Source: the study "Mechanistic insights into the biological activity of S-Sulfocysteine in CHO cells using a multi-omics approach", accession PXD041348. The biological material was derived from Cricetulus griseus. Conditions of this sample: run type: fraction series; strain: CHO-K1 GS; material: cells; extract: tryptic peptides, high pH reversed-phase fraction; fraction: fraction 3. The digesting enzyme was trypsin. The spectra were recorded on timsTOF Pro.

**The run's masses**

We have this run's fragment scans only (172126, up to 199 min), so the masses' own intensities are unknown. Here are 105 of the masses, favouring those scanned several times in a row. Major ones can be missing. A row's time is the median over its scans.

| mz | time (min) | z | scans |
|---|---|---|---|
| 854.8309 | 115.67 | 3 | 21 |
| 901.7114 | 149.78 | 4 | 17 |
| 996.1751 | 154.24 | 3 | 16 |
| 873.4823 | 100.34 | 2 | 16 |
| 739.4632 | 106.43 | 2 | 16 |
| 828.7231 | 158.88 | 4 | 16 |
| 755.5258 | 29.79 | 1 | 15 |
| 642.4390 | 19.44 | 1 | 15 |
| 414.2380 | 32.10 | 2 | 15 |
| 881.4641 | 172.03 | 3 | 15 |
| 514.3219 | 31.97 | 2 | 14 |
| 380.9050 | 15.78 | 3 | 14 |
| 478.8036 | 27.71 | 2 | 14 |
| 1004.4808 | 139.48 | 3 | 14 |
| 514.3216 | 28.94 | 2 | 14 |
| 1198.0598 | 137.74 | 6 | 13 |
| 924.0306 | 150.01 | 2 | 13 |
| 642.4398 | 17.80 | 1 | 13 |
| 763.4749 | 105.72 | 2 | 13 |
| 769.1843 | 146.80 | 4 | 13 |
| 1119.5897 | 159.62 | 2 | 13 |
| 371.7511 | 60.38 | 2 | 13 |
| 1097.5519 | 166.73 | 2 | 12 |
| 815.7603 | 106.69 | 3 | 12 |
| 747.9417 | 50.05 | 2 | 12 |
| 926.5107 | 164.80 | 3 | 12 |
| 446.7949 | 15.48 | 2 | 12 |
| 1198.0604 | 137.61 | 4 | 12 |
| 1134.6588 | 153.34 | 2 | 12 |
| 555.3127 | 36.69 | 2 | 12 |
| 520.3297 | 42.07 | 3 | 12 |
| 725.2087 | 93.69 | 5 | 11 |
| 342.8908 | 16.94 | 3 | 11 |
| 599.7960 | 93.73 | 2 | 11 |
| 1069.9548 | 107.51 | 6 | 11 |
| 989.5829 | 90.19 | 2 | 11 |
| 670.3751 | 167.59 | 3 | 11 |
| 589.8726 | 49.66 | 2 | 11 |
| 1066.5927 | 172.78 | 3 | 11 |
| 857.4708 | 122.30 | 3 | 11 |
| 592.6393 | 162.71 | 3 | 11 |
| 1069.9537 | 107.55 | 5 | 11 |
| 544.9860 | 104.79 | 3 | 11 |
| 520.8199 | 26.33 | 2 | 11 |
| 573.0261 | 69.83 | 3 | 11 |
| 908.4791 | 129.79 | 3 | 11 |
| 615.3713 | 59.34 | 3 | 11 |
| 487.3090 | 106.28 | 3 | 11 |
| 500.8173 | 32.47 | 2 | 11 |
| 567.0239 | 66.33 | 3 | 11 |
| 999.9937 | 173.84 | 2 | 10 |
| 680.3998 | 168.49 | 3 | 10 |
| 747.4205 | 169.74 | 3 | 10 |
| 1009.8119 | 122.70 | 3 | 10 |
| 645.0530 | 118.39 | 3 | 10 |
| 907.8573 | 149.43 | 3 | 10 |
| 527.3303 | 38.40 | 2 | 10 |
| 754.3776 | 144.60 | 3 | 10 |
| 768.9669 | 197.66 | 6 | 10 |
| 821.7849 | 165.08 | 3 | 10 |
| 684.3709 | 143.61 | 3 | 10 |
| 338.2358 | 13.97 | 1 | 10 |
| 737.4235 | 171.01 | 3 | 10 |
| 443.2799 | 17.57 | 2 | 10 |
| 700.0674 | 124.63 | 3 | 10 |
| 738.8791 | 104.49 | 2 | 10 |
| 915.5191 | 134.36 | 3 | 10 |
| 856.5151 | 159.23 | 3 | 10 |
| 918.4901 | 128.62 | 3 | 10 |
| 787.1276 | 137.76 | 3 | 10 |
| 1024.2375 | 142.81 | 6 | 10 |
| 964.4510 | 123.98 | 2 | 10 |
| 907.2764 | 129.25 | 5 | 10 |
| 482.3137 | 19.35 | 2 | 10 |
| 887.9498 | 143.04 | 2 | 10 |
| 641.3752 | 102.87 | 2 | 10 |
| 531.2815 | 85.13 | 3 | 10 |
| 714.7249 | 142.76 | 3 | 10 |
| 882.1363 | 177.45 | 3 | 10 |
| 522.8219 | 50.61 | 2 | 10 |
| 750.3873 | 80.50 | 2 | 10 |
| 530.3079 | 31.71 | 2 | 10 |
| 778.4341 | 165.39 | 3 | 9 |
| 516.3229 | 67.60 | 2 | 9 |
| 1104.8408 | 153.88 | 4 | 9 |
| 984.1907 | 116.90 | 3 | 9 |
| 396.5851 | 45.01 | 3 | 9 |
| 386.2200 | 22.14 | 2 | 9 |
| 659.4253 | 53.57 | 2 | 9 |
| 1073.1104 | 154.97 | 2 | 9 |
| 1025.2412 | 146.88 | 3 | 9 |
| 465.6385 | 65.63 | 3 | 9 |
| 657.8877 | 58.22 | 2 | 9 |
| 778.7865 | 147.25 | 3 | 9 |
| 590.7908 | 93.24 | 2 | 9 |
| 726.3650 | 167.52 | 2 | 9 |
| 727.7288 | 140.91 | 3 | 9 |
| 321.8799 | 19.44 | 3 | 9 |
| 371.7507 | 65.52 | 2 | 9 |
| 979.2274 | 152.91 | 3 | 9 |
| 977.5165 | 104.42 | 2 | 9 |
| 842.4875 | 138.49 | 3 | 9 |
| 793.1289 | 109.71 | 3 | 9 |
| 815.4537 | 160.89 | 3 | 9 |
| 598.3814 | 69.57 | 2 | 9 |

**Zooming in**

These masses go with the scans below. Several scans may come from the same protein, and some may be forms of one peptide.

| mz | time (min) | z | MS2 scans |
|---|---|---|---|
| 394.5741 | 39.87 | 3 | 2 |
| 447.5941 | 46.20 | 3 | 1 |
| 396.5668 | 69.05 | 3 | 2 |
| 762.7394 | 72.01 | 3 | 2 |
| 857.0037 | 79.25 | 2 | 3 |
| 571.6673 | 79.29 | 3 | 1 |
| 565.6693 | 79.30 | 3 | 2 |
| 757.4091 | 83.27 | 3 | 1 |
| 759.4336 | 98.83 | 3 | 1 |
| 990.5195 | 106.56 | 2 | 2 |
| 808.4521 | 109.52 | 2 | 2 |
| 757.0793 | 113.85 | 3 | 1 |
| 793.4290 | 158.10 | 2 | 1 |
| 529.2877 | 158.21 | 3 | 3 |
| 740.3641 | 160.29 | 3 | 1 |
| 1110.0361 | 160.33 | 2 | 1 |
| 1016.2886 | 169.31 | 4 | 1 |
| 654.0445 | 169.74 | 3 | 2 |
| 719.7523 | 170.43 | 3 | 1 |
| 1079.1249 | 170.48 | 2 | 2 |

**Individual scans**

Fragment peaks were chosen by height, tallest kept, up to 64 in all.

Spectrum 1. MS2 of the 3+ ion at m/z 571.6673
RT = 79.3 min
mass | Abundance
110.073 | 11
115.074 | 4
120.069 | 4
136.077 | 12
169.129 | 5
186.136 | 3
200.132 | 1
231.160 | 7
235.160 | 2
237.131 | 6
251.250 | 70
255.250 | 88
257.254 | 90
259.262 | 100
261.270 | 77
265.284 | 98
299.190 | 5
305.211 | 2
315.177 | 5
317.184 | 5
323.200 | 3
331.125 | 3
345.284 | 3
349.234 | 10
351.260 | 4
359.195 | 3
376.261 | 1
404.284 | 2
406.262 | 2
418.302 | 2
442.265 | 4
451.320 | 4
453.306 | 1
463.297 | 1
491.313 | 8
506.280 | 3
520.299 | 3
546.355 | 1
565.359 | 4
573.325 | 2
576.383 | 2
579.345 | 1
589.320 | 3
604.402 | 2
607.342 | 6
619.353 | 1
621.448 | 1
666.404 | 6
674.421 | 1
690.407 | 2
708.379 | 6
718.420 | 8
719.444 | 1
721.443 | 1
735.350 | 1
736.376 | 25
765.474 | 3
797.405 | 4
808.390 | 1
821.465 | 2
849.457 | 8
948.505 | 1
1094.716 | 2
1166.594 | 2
Explained peaks:
| m/z | ion |
|---|---|
| 305.211 | cleaved tag |
| 406.262 | b1 |
| 451.320 | y1 |
| 520.299 | b3 |
| 565.359 | y2 |
| 589.320 | b4-H2O |
| 607.342 | b4 |
| 666.404 | y3 |
| 708.379 | a5 |
| 736.376 | b5 |
| 765.474 | y4 |
| 821.465 | a6 |
| 849.457 | b6 |
Best match: (+304.21)-TGGSEIVVTNK(+304.21) [highly likely]

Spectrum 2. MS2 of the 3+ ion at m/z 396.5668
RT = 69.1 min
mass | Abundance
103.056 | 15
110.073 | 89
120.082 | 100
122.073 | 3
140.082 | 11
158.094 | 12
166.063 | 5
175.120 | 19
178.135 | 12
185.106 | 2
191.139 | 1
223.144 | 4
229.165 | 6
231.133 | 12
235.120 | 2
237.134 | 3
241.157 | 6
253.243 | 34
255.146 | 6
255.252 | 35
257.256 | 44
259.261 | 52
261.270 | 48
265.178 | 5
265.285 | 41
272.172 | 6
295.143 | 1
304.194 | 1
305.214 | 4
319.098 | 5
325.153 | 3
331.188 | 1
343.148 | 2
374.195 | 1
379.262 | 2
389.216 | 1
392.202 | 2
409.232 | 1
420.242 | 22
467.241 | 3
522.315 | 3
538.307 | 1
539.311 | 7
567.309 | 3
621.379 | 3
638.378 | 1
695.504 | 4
Explained peaks:
| m/z | ion |
|---|---|
| 110.073 | Imm-H |
| 120.082 | Imm-F |
| 158.094 | y1-NH3 |
| 175.120 | y1 |
| 235.120 | int. HP |
| 255.146 | y2-NH3 |
| 272.172 | y2 |
| 305.214 | cleaved tag |
| 392.202 | y3-NH3 |
| 409.232 | y3 |
| 420.242 | b1 |
| 522.315 | y4 |
| 539.311 | a2 |
| 567.309 | b2 |
| 621.379 | y5 |
| 638.378 | a3 |
Best match: (+304.21)-DFVLHPR [almost certain]

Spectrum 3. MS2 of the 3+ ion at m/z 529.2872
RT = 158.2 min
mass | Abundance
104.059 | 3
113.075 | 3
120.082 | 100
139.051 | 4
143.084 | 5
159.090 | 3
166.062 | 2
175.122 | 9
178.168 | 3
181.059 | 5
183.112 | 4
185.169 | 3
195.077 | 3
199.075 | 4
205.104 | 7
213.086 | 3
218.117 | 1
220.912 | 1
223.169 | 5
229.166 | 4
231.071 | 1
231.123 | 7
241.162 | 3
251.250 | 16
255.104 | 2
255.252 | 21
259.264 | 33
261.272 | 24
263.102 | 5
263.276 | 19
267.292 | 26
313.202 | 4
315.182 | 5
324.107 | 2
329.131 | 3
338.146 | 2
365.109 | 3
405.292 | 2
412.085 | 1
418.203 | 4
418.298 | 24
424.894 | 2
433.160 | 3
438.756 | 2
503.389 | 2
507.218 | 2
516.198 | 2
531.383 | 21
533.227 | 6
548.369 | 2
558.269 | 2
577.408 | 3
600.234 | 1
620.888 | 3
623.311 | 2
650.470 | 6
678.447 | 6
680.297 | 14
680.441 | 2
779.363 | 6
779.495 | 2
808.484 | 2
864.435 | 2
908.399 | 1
Explained peaks:
| m/z | ion |
|---|---|
| 120.082 | Imm-F |
| 175.122 | y1 |
| 263.102 | int. FD |
| 418.203 | y3 |
| 418.298 | b1 |
| 503.389 | a2 |
| 516.198 | y4-NH3 |
| 531.383 | b2 |
| 533.227 | y4 |
| 678.447 | b3 |
| 680.297 | y5 |
| 779.363 | y6 |
| 908.399 | y7 |
Best match: (+304.21)-LLFEVFDENR [almost certain]

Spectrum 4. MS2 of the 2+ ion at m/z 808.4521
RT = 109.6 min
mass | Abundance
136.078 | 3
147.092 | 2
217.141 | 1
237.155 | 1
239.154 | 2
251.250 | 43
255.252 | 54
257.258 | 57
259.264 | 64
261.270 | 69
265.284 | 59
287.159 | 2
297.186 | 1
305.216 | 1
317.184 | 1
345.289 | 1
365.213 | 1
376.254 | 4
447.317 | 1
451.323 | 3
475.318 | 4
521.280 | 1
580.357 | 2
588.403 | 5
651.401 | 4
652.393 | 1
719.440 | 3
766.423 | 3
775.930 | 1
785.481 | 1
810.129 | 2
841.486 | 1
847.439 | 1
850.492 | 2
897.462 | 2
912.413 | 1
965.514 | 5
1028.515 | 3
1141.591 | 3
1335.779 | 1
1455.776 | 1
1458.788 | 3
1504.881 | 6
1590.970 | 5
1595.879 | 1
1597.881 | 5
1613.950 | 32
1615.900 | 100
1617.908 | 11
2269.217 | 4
Explained peaks:
| m/z | ion |
|---|---|
| 305.216 | cleaved tag |
| 376.254 | b1 |
| 447.317 | a2 |
| 451.323 | y1 |
| 475.318 | b2 |
| 580.357 | y2 |
| 588.403 | b3 |
| 651.401 | y3 |
| 719.440 | b4 |
| 766.423 | y4 |
| 850.492 | b5 |
| 897.462 | y5 |
| 965.514 | b6 |
| 1028.515 | y6 |
| 1141.591 | y7 |
| 1615.900 | p |
Best match: (+304.21)-AVLMMDAEK(+304.21) [highly likely]

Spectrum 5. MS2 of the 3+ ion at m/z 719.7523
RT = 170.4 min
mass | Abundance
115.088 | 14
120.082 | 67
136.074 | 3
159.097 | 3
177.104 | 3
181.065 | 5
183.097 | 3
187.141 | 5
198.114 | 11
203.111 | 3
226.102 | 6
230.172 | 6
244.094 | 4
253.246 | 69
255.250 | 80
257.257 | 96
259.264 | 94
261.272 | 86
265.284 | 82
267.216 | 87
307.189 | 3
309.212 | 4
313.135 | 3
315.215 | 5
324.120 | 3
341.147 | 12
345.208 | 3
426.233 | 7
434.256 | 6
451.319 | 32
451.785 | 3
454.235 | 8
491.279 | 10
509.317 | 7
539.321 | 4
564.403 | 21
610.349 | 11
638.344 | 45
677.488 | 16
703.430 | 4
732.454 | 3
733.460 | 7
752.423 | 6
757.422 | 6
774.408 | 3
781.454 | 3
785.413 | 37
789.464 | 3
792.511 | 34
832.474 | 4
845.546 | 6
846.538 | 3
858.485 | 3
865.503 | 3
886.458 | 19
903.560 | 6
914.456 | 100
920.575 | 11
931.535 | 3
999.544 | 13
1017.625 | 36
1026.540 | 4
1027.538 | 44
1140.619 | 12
Explained peaks:
| m/z | ion |
|---|---|
| 120.082 | Imm-F |
| 341.147 | int. PQD |
| 434.256 | b1 |
| 451.319 | y1 |
| 451.785 | y5-H2O++ |
| 491.279 | b2 |
| 509.317 | y6++ |
| 564.403 | y2 |
| 610.349 | a3 |
| 638.344 | b3 |
| 677.488 | y3 |
| 757.422 | a4 |
| 785.413 | b4 |
| 792.511 | y4 |
| 886.458 | a5 |
| 914.456 | b5 |
| 920.575 | y5 |
| 999.544 | a6 |
| 1017.625 | y6 |
| 1027.538 | b6 |
| 1140.619 | b7 |
Best match: (+304.21)-EGFFELIPQDLIK(+304.21) [almost certain]

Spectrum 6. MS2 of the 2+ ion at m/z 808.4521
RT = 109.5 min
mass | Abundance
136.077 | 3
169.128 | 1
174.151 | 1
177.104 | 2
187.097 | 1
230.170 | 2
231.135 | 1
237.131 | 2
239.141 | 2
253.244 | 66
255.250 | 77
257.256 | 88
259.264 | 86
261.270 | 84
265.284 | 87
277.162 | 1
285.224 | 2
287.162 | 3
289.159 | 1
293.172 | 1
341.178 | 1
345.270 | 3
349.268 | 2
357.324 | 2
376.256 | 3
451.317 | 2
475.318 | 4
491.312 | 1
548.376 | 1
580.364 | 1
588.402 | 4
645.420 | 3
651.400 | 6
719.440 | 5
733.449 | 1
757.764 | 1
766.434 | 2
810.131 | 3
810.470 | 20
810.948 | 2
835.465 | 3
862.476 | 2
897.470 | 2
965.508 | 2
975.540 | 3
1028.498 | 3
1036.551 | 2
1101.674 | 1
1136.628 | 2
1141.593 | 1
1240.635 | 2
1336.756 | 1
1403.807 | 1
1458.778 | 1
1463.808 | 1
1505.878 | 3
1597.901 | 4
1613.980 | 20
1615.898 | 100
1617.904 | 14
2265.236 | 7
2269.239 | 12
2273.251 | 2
Same precursor as scan 4 and at about the same time. Recurring here: scan 4's b6, y1, y2, y3, y4, y5, y6 and y7.
Explained peaks:
| m/z | ion |
|---|---|
| 376.256 | b1 |
| 451.317 | y1 |
| 475.318 | b2 |
| 580.364 | y2 |
| 588.402 | b3 |
| 651.400 | y3 |
| 719.440 | b4 |
| 766.434 | y4 |
| 897.470 | y5 |
| 965.508 | b6 |
| 1028.498 | y6 |
| 1036.551 | b7 |
| 1141.593 | y7 |
| 1615.898 | p |
Best match: (+304.21)-AVLMMDAEK(+304.21) [highly likely]

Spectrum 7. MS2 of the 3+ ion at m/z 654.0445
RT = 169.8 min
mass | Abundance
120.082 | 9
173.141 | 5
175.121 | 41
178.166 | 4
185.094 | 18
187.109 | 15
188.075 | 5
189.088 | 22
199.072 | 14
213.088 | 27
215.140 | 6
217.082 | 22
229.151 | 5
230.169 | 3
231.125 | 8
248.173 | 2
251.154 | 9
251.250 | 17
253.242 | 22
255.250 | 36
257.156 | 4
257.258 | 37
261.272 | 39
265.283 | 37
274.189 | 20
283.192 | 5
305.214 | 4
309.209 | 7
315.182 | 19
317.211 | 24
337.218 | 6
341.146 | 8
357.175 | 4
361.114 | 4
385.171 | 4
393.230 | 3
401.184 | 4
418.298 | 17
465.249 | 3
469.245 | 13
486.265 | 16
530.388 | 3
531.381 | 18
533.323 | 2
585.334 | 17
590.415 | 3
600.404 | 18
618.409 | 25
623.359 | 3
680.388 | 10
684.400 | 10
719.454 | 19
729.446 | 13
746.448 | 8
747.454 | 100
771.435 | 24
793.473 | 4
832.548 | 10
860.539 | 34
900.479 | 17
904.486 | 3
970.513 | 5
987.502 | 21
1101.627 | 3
Explained peaks:
| m/z | ion |
|---|---|
| 175.121 | y1 |
| 187.109 | int. SV |
| 189.088 | int. SE-CO |
| 199.072 | int. SE-H2O |
| 213.088 | int. PD |
| 217.082 | int. SE |
| 274.189 | y2 |
| 305.214 | cleaved tag |
| 418.298 | b1 |
| 469.245 | y4-NH3 |
| 486.265 | y4 |
| 531.381 | b2 |
| 585.334 | y5 |
| 590.415 | a3 |
| 600.404 | b3-H2O |
| 618.409 | b3 |
| 684.400 | y6 |
| 729.446 | b4-H2O |
| 747.454 | b4 |
| 771.435 | y7 |
| 832.548 | a5 |
| 860.539 | b5 |
| 900.479 | y8 |
| 987.502 | y9 |
Best match: (+304.21)-LISEILSESVVPDVR [almost certain]

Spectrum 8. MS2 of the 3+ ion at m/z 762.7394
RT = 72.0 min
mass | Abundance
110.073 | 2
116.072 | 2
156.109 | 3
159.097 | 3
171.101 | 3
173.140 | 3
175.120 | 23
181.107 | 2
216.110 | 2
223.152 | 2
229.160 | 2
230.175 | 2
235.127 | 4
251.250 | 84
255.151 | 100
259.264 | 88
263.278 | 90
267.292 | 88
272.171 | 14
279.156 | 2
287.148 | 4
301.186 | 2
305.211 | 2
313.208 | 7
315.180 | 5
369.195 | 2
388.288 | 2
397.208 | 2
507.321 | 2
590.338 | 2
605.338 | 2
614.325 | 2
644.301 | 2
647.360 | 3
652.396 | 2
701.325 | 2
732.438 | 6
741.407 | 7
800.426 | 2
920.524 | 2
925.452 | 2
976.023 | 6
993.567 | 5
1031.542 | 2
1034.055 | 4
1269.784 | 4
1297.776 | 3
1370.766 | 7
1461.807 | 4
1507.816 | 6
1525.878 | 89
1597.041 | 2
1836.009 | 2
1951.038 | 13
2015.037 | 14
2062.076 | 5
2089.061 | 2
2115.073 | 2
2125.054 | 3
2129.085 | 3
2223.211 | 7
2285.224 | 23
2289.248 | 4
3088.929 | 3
Explained peaks:
| m/z | ion |
|---|---|
| 175.120 | y1 |
| 272.171 | y2 |
| 644.301 | y5 |
| 741.407 | p-CH4SO+++ |
| 1269.784 | a6 |
| 1297.776 | b6 |
| 1836.009 | b11-CH4SO |
| 1951.038 | b12-CH4SO |
| 2015.037 | b12 |
Best match: (+304.21)-TTTWAK(+304.21)PTM(+15.99)QEDPR [highly likely]

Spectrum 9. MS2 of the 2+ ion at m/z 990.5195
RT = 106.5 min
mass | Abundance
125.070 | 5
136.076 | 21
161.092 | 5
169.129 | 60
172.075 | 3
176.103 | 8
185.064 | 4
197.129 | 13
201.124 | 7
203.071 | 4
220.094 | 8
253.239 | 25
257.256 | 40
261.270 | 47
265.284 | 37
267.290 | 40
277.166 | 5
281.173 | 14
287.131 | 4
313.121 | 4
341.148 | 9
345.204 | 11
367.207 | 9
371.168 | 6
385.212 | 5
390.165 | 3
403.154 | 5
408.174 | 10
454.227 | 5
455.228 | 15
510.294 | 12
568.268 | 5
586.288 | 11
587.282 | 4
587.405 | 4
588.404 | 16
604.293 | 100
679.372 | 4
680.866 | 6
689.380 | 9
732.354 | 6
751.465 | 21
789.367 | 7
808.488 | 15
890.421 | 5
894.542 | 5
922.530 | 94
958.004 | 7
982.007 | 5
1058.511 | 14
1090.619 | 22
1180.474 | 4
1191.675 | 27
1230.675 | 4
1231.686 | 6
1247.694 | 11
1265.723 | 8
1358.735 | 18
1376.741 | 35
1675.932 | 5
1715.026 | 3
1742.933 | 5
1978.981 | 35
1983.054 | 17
Explained peaks:
| m/z | ion |
|---|---|
| 136.076 | Imm-Y |
| 197.129 | int. PV |
| 201.124 | int. VT |
| 220.094 | y2 |
| 390.165 | y4-H2O |
| 408.174 | y4 |
| 455.228 | int. PATGQ |
| 586.288 | y6-H2O |
| 588.404 | b3 |
| 604.293 | y6 |
| 732.354 | y7 |
| 751.465 | b4 |
| 789.367 | y8 |
| 808.488 | b5 |
| 890.421 | y9 |
| 894.542 | a6 |
| 922.530 | b6 |
| 982.007 | p-NH3++ |
| 1058.511 | y11 |
| 1090.619 | b8 |
| 1191.675 | b9 |
| 1230.675 | b10-H2O |
| 1358.735 | b11-H2O |
| 1376.741 | b11 |
| 1742.933 | b15-H2O |
Best match: (+304.21)-LAVYGNPATGQPVTSSN [almost certain]

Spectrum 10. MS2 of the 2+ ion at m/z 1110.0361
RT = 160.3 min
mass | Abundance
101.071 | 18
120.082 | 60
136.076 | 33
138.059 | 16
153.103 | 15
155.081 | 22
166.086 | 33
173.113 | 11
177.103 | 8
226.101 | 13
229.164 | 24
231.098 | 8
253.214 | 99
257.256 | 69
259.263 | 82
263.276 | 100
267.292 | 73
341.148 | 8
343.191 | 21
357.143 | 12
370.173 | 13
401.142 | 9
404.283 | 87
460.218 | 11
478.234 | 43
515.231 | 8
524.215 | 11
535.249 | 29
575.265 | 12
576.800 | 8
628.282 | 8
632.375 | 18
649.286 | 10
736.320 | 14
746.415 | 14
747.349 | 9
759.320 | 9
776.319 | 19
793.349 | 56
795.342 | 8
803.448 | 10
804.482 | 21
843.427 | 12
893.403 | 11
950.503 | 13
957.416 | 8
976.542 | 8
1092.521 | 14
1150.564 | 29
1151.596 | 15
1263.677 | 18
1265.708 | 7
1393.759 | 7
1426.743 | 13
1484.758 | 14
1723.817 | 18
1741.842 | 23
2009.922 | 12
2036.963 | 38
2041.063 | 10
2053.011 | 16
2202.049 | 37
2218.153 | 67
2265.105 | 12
Explained peaks:
| m/z | ion |
|---|---|
| 101.071 | Imm-Q |
| 120.082 | Imm-F |
| 136.076 | Imm-Y |
| 166.086 | y1 |
| 370.173 | int. GPQS |
| 404.283 | b1 |
| 460.218 | y4-H2O |
| 478.234 | y4 |
| 535.249 | y5 |
| 632.375 | b3 |
| 649.286 | y6 |
| 736.320 | y7 |
| 746.415 | b4 |
| 776.319 | y8-NH3 |
| 793.349 | y8 |
| 803.448 | b5 |
| 950.503 | b6 |
| 1263.677 | b9 |
| 1426.743 | b10 |
| 1723.817 | b14-H2O |
| 1741.842 | b14 |
| 2036.963 | b17-NH3 |
Best match: (+304.21)-VPMNGFAELYGSNGPQSF [almost certain]

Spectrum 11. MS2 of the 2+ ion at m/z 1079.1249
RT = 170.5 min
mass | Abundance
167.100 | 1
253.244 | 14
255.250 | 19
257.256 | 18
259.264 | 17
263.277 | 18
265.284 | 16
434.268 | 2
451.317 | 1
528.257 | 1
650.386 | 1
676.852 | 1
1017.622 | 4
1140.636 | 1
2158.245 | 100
Same neutral mass as scan 5, at another charge and at about the same time. Recurring here: that scan's b7, y1 and y6.
Explained peaks:
| m/z | ion |
|---|---|
| 451.317 | y1 |
| 1017.622 | y6 |
| 1140.636 | b7 |
Best match: (+304.21)-EGFFELIPQDLIK(+304.21) [about even]

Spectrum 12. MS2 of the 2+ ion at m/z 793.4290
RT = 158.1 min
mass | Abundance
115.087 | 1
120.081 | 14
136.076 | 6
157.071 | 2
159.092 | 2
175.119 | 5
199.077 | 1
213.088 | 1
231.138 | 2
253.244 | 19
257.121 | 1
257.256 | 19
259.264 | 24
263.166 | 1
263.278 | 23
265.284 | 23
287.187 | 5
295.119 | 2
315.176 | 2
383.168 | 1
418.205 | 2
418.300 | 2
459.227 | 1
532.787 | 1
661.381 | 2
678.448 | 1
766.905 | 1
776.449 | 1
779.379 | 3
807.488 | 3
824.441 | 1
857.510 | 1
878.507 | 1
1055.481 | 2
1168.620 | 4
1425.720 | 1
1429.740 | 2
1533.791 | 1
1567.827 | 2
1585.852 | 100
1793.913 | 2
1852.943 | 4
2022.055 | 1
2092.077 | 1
The same neutral mass as scan 3, at another charge and at about the same time. Recurring here: scan 3's b1, b3, y1, y3 and y6.
Explained peaks:
| m/z | ion |
|---|---|
| 120.081 | Imm-F |
| 175.119 | y1 |
| 418.205 | y3 |
| 418.300 | b1 |
| 678.448 | b3 |
| 779.379 | y6 |
| 807.488 | b4 |
| 1055.481 | y8 |
| 1585.852 | p |
Best match: (+304.21)-LLFEVFDENR [highly likely]

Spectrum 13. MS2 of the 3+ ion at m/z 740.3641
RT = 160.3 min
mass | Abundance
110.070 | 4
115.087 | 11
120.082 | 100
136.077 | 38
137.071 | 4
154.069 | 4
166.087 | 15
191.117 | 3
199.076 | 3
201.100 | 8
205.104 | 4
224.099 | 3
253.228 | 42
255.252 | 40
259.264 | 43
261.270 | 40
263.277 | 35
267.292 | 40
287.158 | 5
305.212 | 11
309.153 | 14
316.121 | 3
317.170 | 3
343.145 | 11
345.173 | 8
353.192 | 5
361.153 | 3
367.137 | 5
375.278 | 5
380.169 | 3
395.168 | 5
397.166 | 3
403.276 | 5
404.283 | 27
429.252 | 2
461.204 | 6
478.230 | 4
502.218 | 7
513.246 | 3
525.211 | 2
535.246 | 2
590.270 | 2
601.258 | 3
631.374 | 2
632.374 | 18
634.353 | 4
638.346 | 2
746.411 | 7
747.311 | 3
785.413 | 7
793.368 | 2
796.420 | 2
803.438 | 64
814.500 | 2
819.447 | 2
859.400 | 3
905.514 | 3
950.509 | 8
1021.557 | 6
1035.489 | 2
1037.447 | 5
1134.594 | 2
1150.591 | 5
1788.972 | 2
The same neutral mass as scan 10, at another charge and at about the same time. Recurring here: that scan's b1, b3, b4, b5, b6, y1, y4 and y5.
Explained peaks:
| m/z | ion |
|---|---|
| 120.082 | Imm-F |
| 136.077 | Imm-Y |
| 166.087 | y1 |
| 305.212 | cleaved tag |
| 343.145 | int. PMN |
| 404.283 | b1 |
| 461.204 | y4-NH3 |
| 478.230 | y4 |
| 535.246 | y5 |
| 632.374 | b3 |
| 746.411 | b4 |
| 803.438 | b5 |
| 950.509 | b6 |
| 1021.557 | b7 |
| 1150.591 | b8 |
Best match: (+304.21)-VPMNGFAELYGSNGPQSF [almost certain]

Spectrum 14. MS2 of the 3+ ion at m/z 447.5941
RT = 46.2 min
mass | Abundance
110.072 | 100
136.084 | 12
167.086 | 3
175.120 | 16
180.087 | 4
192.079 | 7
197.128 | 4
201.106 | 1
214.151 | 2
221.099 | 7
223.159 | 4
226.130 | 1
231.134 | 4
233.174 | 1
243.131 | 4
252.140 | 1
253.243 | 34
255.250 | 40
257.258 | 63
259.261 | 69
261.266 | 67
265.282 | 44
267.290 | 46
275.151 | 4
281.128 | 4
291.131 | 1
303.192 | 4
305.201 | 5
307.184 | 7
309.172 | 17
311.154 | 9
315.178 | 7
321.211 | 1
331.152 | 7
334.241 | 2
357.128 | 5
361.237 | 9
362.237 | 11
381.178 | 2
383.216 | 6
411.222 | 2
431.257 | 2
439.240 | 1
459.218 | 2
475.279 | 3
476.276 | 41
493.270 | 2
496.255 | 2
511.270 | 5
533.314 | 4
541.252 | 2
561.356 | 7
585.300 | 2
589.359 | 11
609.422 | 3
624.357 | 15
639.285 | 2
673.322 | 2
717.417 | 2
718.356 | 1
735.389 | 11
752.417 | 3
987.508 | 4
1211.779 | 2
Explained peaks:
| m/z | ion |
|---|---|
| 110.072 | Imm-H |
| 175.120 | y1 |
| 334.241 | a1 |
| 362.237 | b1 |
| 383.216 | y3 |
| 476.276 | b2 |
| 511.270 | y4 |
| 589.359 | b3 |
| 624.357 | y5 |
| 717.417 | b4 |
| 735.389 | y6-NH3 |
| 752.417 | y6 |
Best match: (+304.21)-GNIQLQAHR [almost certain]

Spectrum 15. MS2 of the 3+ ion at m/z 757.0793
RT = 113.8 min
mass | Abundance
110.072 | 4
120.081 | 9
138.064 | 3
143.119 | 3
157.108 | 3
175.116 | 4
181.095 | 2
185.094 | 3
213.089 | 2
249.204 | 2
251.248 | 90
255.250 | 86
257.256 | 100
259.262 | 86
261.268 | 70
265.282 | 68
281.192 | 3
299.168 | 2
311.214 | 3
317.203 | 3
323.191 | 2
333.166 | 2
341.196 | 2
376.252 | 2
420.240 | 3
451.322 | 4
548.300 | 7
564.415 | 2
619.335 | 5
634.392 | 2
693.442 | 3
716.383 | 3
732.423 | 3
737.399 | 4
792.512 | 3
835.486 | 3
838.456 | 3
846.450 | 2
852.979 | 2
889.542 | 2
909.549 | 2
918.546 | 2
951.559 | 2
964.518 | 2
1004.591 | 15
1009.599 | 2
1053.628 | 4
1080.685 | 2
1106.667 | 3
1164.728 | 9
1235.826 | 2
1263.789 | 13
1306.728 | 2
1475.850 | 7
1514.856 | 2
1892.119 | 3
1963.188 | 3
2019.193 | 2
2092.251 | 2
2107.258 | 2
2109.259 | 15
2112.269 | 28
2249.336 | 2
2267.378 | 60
Explained peaks:
| m/z | ion |
|---|---|
| 110.072 | Imm-H |
| 120.081 | Imm-F |
| 157.108 | y1-H2O |
| 175.116 | y1 |
| 420.240 | b1 |
| 548.300 | b2 |
| 716.383 | b4 |
| 737.399 | y7 |
| 838.456 | y8 |
| 964.518 | b6 |
Best match: (+304.21)-DQPAFTPSGILTPHALGSR [highly likely]
Probable second peptide in the scan: (+304.21)-AGGEIK(+304.21)VPDVELK(+304.21) (3+), giving y1 451.322, b4 619.335, y3 693.442, b5 732.423, y4 792.512, y6 1004.591, b7 1263.789, y12 1892.119

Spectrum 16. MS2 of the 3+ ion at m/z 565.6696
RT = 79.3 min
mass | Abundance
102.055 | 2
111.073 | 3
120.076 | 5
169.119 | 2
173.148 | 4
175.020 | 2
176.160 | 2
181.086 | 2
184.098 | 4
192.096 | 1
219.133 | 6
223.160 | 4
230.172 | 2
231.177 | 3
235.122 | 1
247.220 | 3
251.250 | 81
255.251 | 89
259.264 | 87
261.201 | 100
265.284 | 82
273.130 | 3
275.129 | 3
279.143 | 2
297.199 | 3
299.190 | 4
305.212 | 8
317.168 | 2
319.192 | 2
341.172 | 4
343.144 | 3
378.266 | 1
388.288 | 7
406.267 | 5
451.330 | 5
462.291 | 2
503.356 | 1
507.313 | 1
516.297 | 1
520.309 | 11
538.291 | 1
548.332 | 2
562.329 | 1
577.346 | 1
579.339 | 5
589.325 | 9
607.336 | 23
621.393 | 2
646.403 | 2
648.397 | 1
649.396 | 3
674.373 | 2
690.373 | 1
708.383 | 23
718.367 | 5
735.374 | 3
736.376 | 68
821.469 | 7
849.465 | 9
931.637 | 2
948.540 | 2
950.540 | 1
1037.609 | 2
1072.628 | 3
Relative to scan 1, this peptide measures about 17.99 Da lighter. Recurring here: scan 1's b1, b3, b4, b5 and b6. Shifted by that mass: scan 1's y3 to 648.397.
Explained peaks:
| m/z | ion |
|---|---|
| 102.055 | Imm-E |
| 378.266 | a1 |
| 406.267 | b1 |
| 520.309 | b3 |
| 548.332 | y2-NH3 |
| 579.339 | y8-H2O++ |
| 589.325 | b4-H2O |
| 607.336 | b4 |
| 648.397 | y3 |
| 708.383 | a5 |
| 718.367 | b5-H2O |
| 736.376 | b5 |
| 821.469 | a6 |
| 849.465 | b6 |
| 948.540 | b7 |
Best match: (+304.21)-TGGSEIVVT(-18.01)NK(+304.21) [highly likely]

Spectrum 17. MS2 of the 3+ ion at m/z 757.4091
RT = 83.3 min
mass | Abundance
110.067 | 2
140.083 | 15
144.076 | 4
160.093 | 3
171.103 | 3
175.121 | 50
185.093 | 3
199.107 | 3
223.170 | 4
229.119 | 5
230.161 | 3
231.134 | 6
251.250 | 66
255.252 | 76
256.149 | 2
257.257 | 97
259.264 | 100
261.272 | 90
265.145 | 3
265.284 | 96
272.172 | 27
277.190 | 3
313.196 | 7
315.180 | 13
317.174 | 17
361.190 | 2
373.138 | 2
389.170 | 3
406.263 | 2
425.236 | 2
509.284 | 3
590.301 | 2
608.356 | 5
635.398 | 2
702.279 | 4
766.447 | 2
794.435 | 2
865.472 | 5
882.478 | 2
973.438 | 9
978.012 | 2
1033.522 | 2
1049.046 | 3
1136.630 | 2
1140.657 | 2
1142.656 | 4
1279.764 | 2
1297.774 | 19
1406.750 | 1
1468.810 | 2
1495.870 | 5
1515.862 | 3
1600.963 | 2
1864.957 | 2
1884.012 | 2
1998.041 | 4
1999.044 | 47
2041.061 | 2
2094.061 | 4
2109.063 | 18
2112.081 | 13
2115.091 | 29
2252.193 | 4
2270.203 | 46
Against scan 8, this peptide measures about 15.99 Da lighter. Recurring here: scan 8's b6, y1 and y2. Shifted by that mass: scan 8's b12 to 1999.044.
Explained peaks:
| m/z | ion |
|---|---|
| 175.121 | y1 |
| 272.172 | y2 |
| 406.263 | b1 |
| 608.356 | b3 |
| 794.435 | b4 |
| 865.472 | b5 |
| 973.438 | y8 |
| 1279.764 | b6-H2O |
| 1297.774 | b6 |
| 1495.870 | b8 |
| 1864.957 | y13 |
| 1884.012 | b11 |
| 1999.044 | b12 |
| 2270.203 | p |
Best match: (+304.21)-TTTWAK(+304.21)PTMQEDPR [almost certain]

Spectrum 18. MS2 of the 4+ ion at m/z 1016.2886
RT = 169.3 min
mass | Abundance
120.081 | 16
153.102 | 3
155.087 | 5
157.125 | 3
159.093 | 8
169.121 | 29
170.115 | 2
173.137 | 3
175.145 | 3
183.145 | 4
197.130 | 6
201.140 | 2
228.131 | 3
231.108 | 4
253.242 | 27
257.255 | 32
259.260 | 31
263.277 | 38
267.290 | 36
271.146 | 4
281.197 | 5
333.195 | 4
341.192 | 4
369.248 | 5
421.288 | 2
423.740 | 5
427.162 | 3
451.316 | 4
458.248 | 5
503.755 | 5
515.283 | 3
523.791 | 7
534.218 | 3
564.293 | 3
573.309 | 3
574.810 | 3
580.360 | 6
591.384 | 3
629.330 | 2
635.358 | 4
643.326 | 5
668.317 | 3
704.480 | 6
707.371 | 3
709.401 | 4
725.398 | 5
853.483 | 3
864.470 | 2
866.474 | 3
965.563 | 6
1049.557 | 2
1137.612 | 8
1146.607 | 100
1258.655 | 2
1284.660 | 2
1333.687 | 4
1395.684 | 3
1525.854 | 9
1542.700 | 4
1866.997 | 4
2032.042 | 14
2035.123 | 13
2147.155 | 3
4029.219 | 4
Explained peaks:
| m/z | ion |
|---|---|
| 120.081 | Imm-F |
| 159.093 | Imm-W |
| 451.316 | y1 |
| 534.218 | int. FEEQ |
| 580.360 | y2 |
| 591.384 | int. PALPVL |
| 635.358 | b4 |
| 709.401 | y3 |
| 864.470 | b6 |
| 1049.557 | y6 |
| 1146.607 | y7 |
| 1284.660 | b9 |
| 1395.684 | b10-H2O |
Best match: (+304.21)-SGSVQTC(+57.02)IFEEQPALPVLLPTSSGLPPGWEEK(+304.21) [highly likely]

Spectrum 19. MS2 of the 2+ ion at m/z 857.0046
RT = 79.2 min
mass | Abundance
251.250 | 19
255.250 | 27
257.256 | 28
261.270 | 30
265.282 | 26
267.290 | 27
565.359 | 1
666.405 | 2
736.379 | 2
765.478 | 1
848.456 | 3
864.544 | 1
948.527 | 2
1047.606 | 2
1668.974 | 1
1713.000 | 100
The same neutral mass as scan 1, in a different charge state and at about the same time. Shared peaks include scan 1's b5, y2, y3 and y4.
Explained peaks:
| m/z | ion |
|---|---|
| 565.359 | y2 |
| 666.405 | y3 |
| 736.379 | b5 |
| 765.478 | y4 |
| 864.544 | y5 |
| 948.527 | b7 |
| 1047.606 | b8 |
| 1713.000 | p |
Best match: (+304.21)-TGGSEIVVTNK(+304.21) [highly likely]

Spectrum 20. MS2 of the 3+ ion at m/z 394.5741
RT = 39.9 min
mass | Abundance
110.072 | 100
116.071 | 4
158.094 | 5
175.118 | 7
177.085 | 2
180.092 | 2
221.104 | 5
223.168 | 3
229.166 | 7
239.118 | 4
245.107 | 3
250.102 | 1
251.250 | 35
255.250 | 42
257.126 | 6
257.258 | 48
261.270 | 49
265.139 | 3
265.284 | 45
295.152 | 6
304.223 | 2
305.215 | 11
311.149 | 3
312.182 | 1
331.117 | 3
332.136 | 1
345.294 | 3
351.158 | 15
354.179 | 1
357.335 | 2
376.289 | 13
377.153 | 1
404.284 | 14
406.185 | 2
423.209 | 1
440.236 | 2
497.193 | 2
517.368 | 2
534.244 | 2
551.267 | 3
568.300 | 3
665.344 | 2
Explained peaks:
| m/z | ion |
|---|---|
| 110.072 | Imm-H |
| 158.094 | y1-NH3 |
| 175.118 | y1 |
| 295.152 | y2-NH3 |
| 305.215 | cleaved tag |
| 312.182 | y2 |
| 354.179 | int. PQQ |
| 376.289 | a1 |
| 404.284 | b1 |
| 423.209 | y3-NH3 |
| 440.236 | y3 |
| 517.368 | b2 |
| 551.267 | y4-NH3 |
| 568.300 | y4 |
| 665.344 | y5 |
Best match: (+304.21)-VLPQQHR [almost certain]

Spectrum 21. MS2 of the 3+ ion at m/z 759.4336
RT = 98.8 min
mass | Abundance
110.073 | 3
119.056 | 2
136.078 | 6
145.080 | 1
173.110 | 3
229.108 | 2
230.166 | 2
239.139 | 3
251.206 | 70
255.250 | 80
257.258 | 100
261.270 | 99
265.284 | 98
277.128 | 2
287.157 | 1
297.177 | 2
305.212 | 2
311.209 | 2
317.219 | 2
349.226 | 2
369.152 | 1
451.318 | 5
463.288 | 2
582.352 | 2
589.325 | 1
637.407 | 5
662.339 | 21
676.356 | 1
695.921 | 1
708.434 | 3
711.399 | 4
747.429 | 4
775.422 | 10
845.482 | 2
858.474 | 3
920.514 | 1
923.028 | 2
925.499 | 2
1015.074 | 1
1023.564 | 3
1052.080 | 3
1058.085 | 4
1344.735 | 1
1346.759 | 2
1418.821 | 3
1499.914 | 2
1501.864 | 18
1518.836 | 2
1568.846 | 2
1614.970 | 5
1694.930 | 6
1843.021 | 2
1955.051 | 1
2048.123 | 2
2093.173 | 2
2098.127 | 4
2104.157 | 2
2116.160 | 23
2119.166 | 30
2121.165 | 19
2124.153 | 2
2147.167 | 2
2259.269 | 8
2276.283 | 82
Explained peaks:
| m/z | ion |
|---|---|
| 305.212 | cleaved tag |
| 451.318 | y1 |
| 582.352 | y2 |
| 662.339 | b3 |
| 711.399 | y3 |
| 747.429 | a4 |
| 775.422 | b4 |
| 858.474 | y4 |
| 1418.821 | b7 |
| 1501.864 | y7 |
| 1694.930 | b9 |
| 2276.283 | p |
Best match: (+304.21)-QNDIPNK(+304.21)FEMK(+304.21) [highly likely]

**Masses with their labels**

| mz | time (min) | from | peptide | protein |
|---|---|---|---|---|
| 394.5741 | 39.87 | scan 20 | (+304.21)-VLPQQHR | Nedd4 |
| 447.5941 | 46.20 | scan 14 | (+304.21)-GNIQLQAHR | Nedd4 |
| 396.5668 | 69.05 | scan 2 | (+304.21)-DFVLHPR | Nedd4 |
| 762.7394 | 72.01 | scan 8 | (+304.21)-TTTWAK(+304.21)PTM(+15.99)QEDPR | Nedd4 |
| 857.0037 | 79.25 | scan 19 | (+304.21)-TGGSEIVVTNK(+304.21) | Nedd4 |
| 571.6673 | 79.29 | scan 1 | (+304.21)-TGGSEIVVTNK(+304.21) | Nedd4 |
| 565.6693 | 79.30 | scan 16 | (+304.21)-TGGSEIVVT(-18.01)NK(+304.21) | Nedd4 |
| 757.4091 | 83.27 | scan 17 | (+304.21)-TTTWAK(+304.21)PTMQEDPR | Nedd4 |
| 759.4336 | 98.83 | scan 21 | (+304.21)-QNDIPNK(+304.21)FEMK(+304.21) | Nedd4 |
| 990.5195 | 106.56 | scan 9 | (+304.21)-LAVYGNPATGQPVTSSN | Nedd4 |
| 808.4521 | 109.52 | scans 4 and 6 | (+304.21)-AVLMMDAEK(+304.21) | Nedd4 |
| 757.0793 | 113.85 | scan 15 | (+304.21)-DQPAFTPSGILTPHALGSR | Xrn2 |
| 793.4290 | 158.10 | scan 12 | (+304.21)-LLFEVFDENR | Nedd4 |
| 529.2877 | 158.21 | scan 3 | (+304.21)-LLFEVFDENR | Nedd4 |
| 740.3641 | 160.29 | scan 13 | (+304.21)-VPMNGFAELYGSNGPQSF | Nedd4 |
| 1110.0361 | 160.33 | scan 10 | (+304.21)-VPMNGFAELYGSNGPQSF | Nedd4 |
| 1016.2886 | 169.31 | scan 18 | (+304.21)-SGSVQTC(+57.02)IFEEQPALPVLLPTSSGLPPGWEEK(+304.21) | Nedd4 |
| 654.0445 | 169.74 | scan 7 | (+304.21)-LISEILSESVVPDVR | SWI/SNF-related matrix-associated actin-dependent regulator of chromatin subfamily E member 1 (A0A061I3J3) |
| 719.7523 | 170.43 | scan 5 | (+304.21)-EGFFELIPQDLIK(+304.21) | Nedd4 |
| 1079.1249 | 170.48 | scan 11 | (+304.21)-EGFFELIPQDLIK(+304.21) (uncertain) | Nedd4, if the peptide is right |

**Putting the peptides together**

- Scans 1, 2, 3, 4, 5, 6, 8, 9, 10, 12, 13, 14, 16, 17, 18, 19, 20 and 21: 12 peptides of E3 ubiquitin-protein ligase (Nedd4, A0A9J7FSC3). These scans cover residues 135-151, 183-189, 289-297, 359-375, 380-411, 427-440, 522-532, 703-713, 740-752, 797-805 and 819-836 of its 886 residues. Scan 11 may belong here too.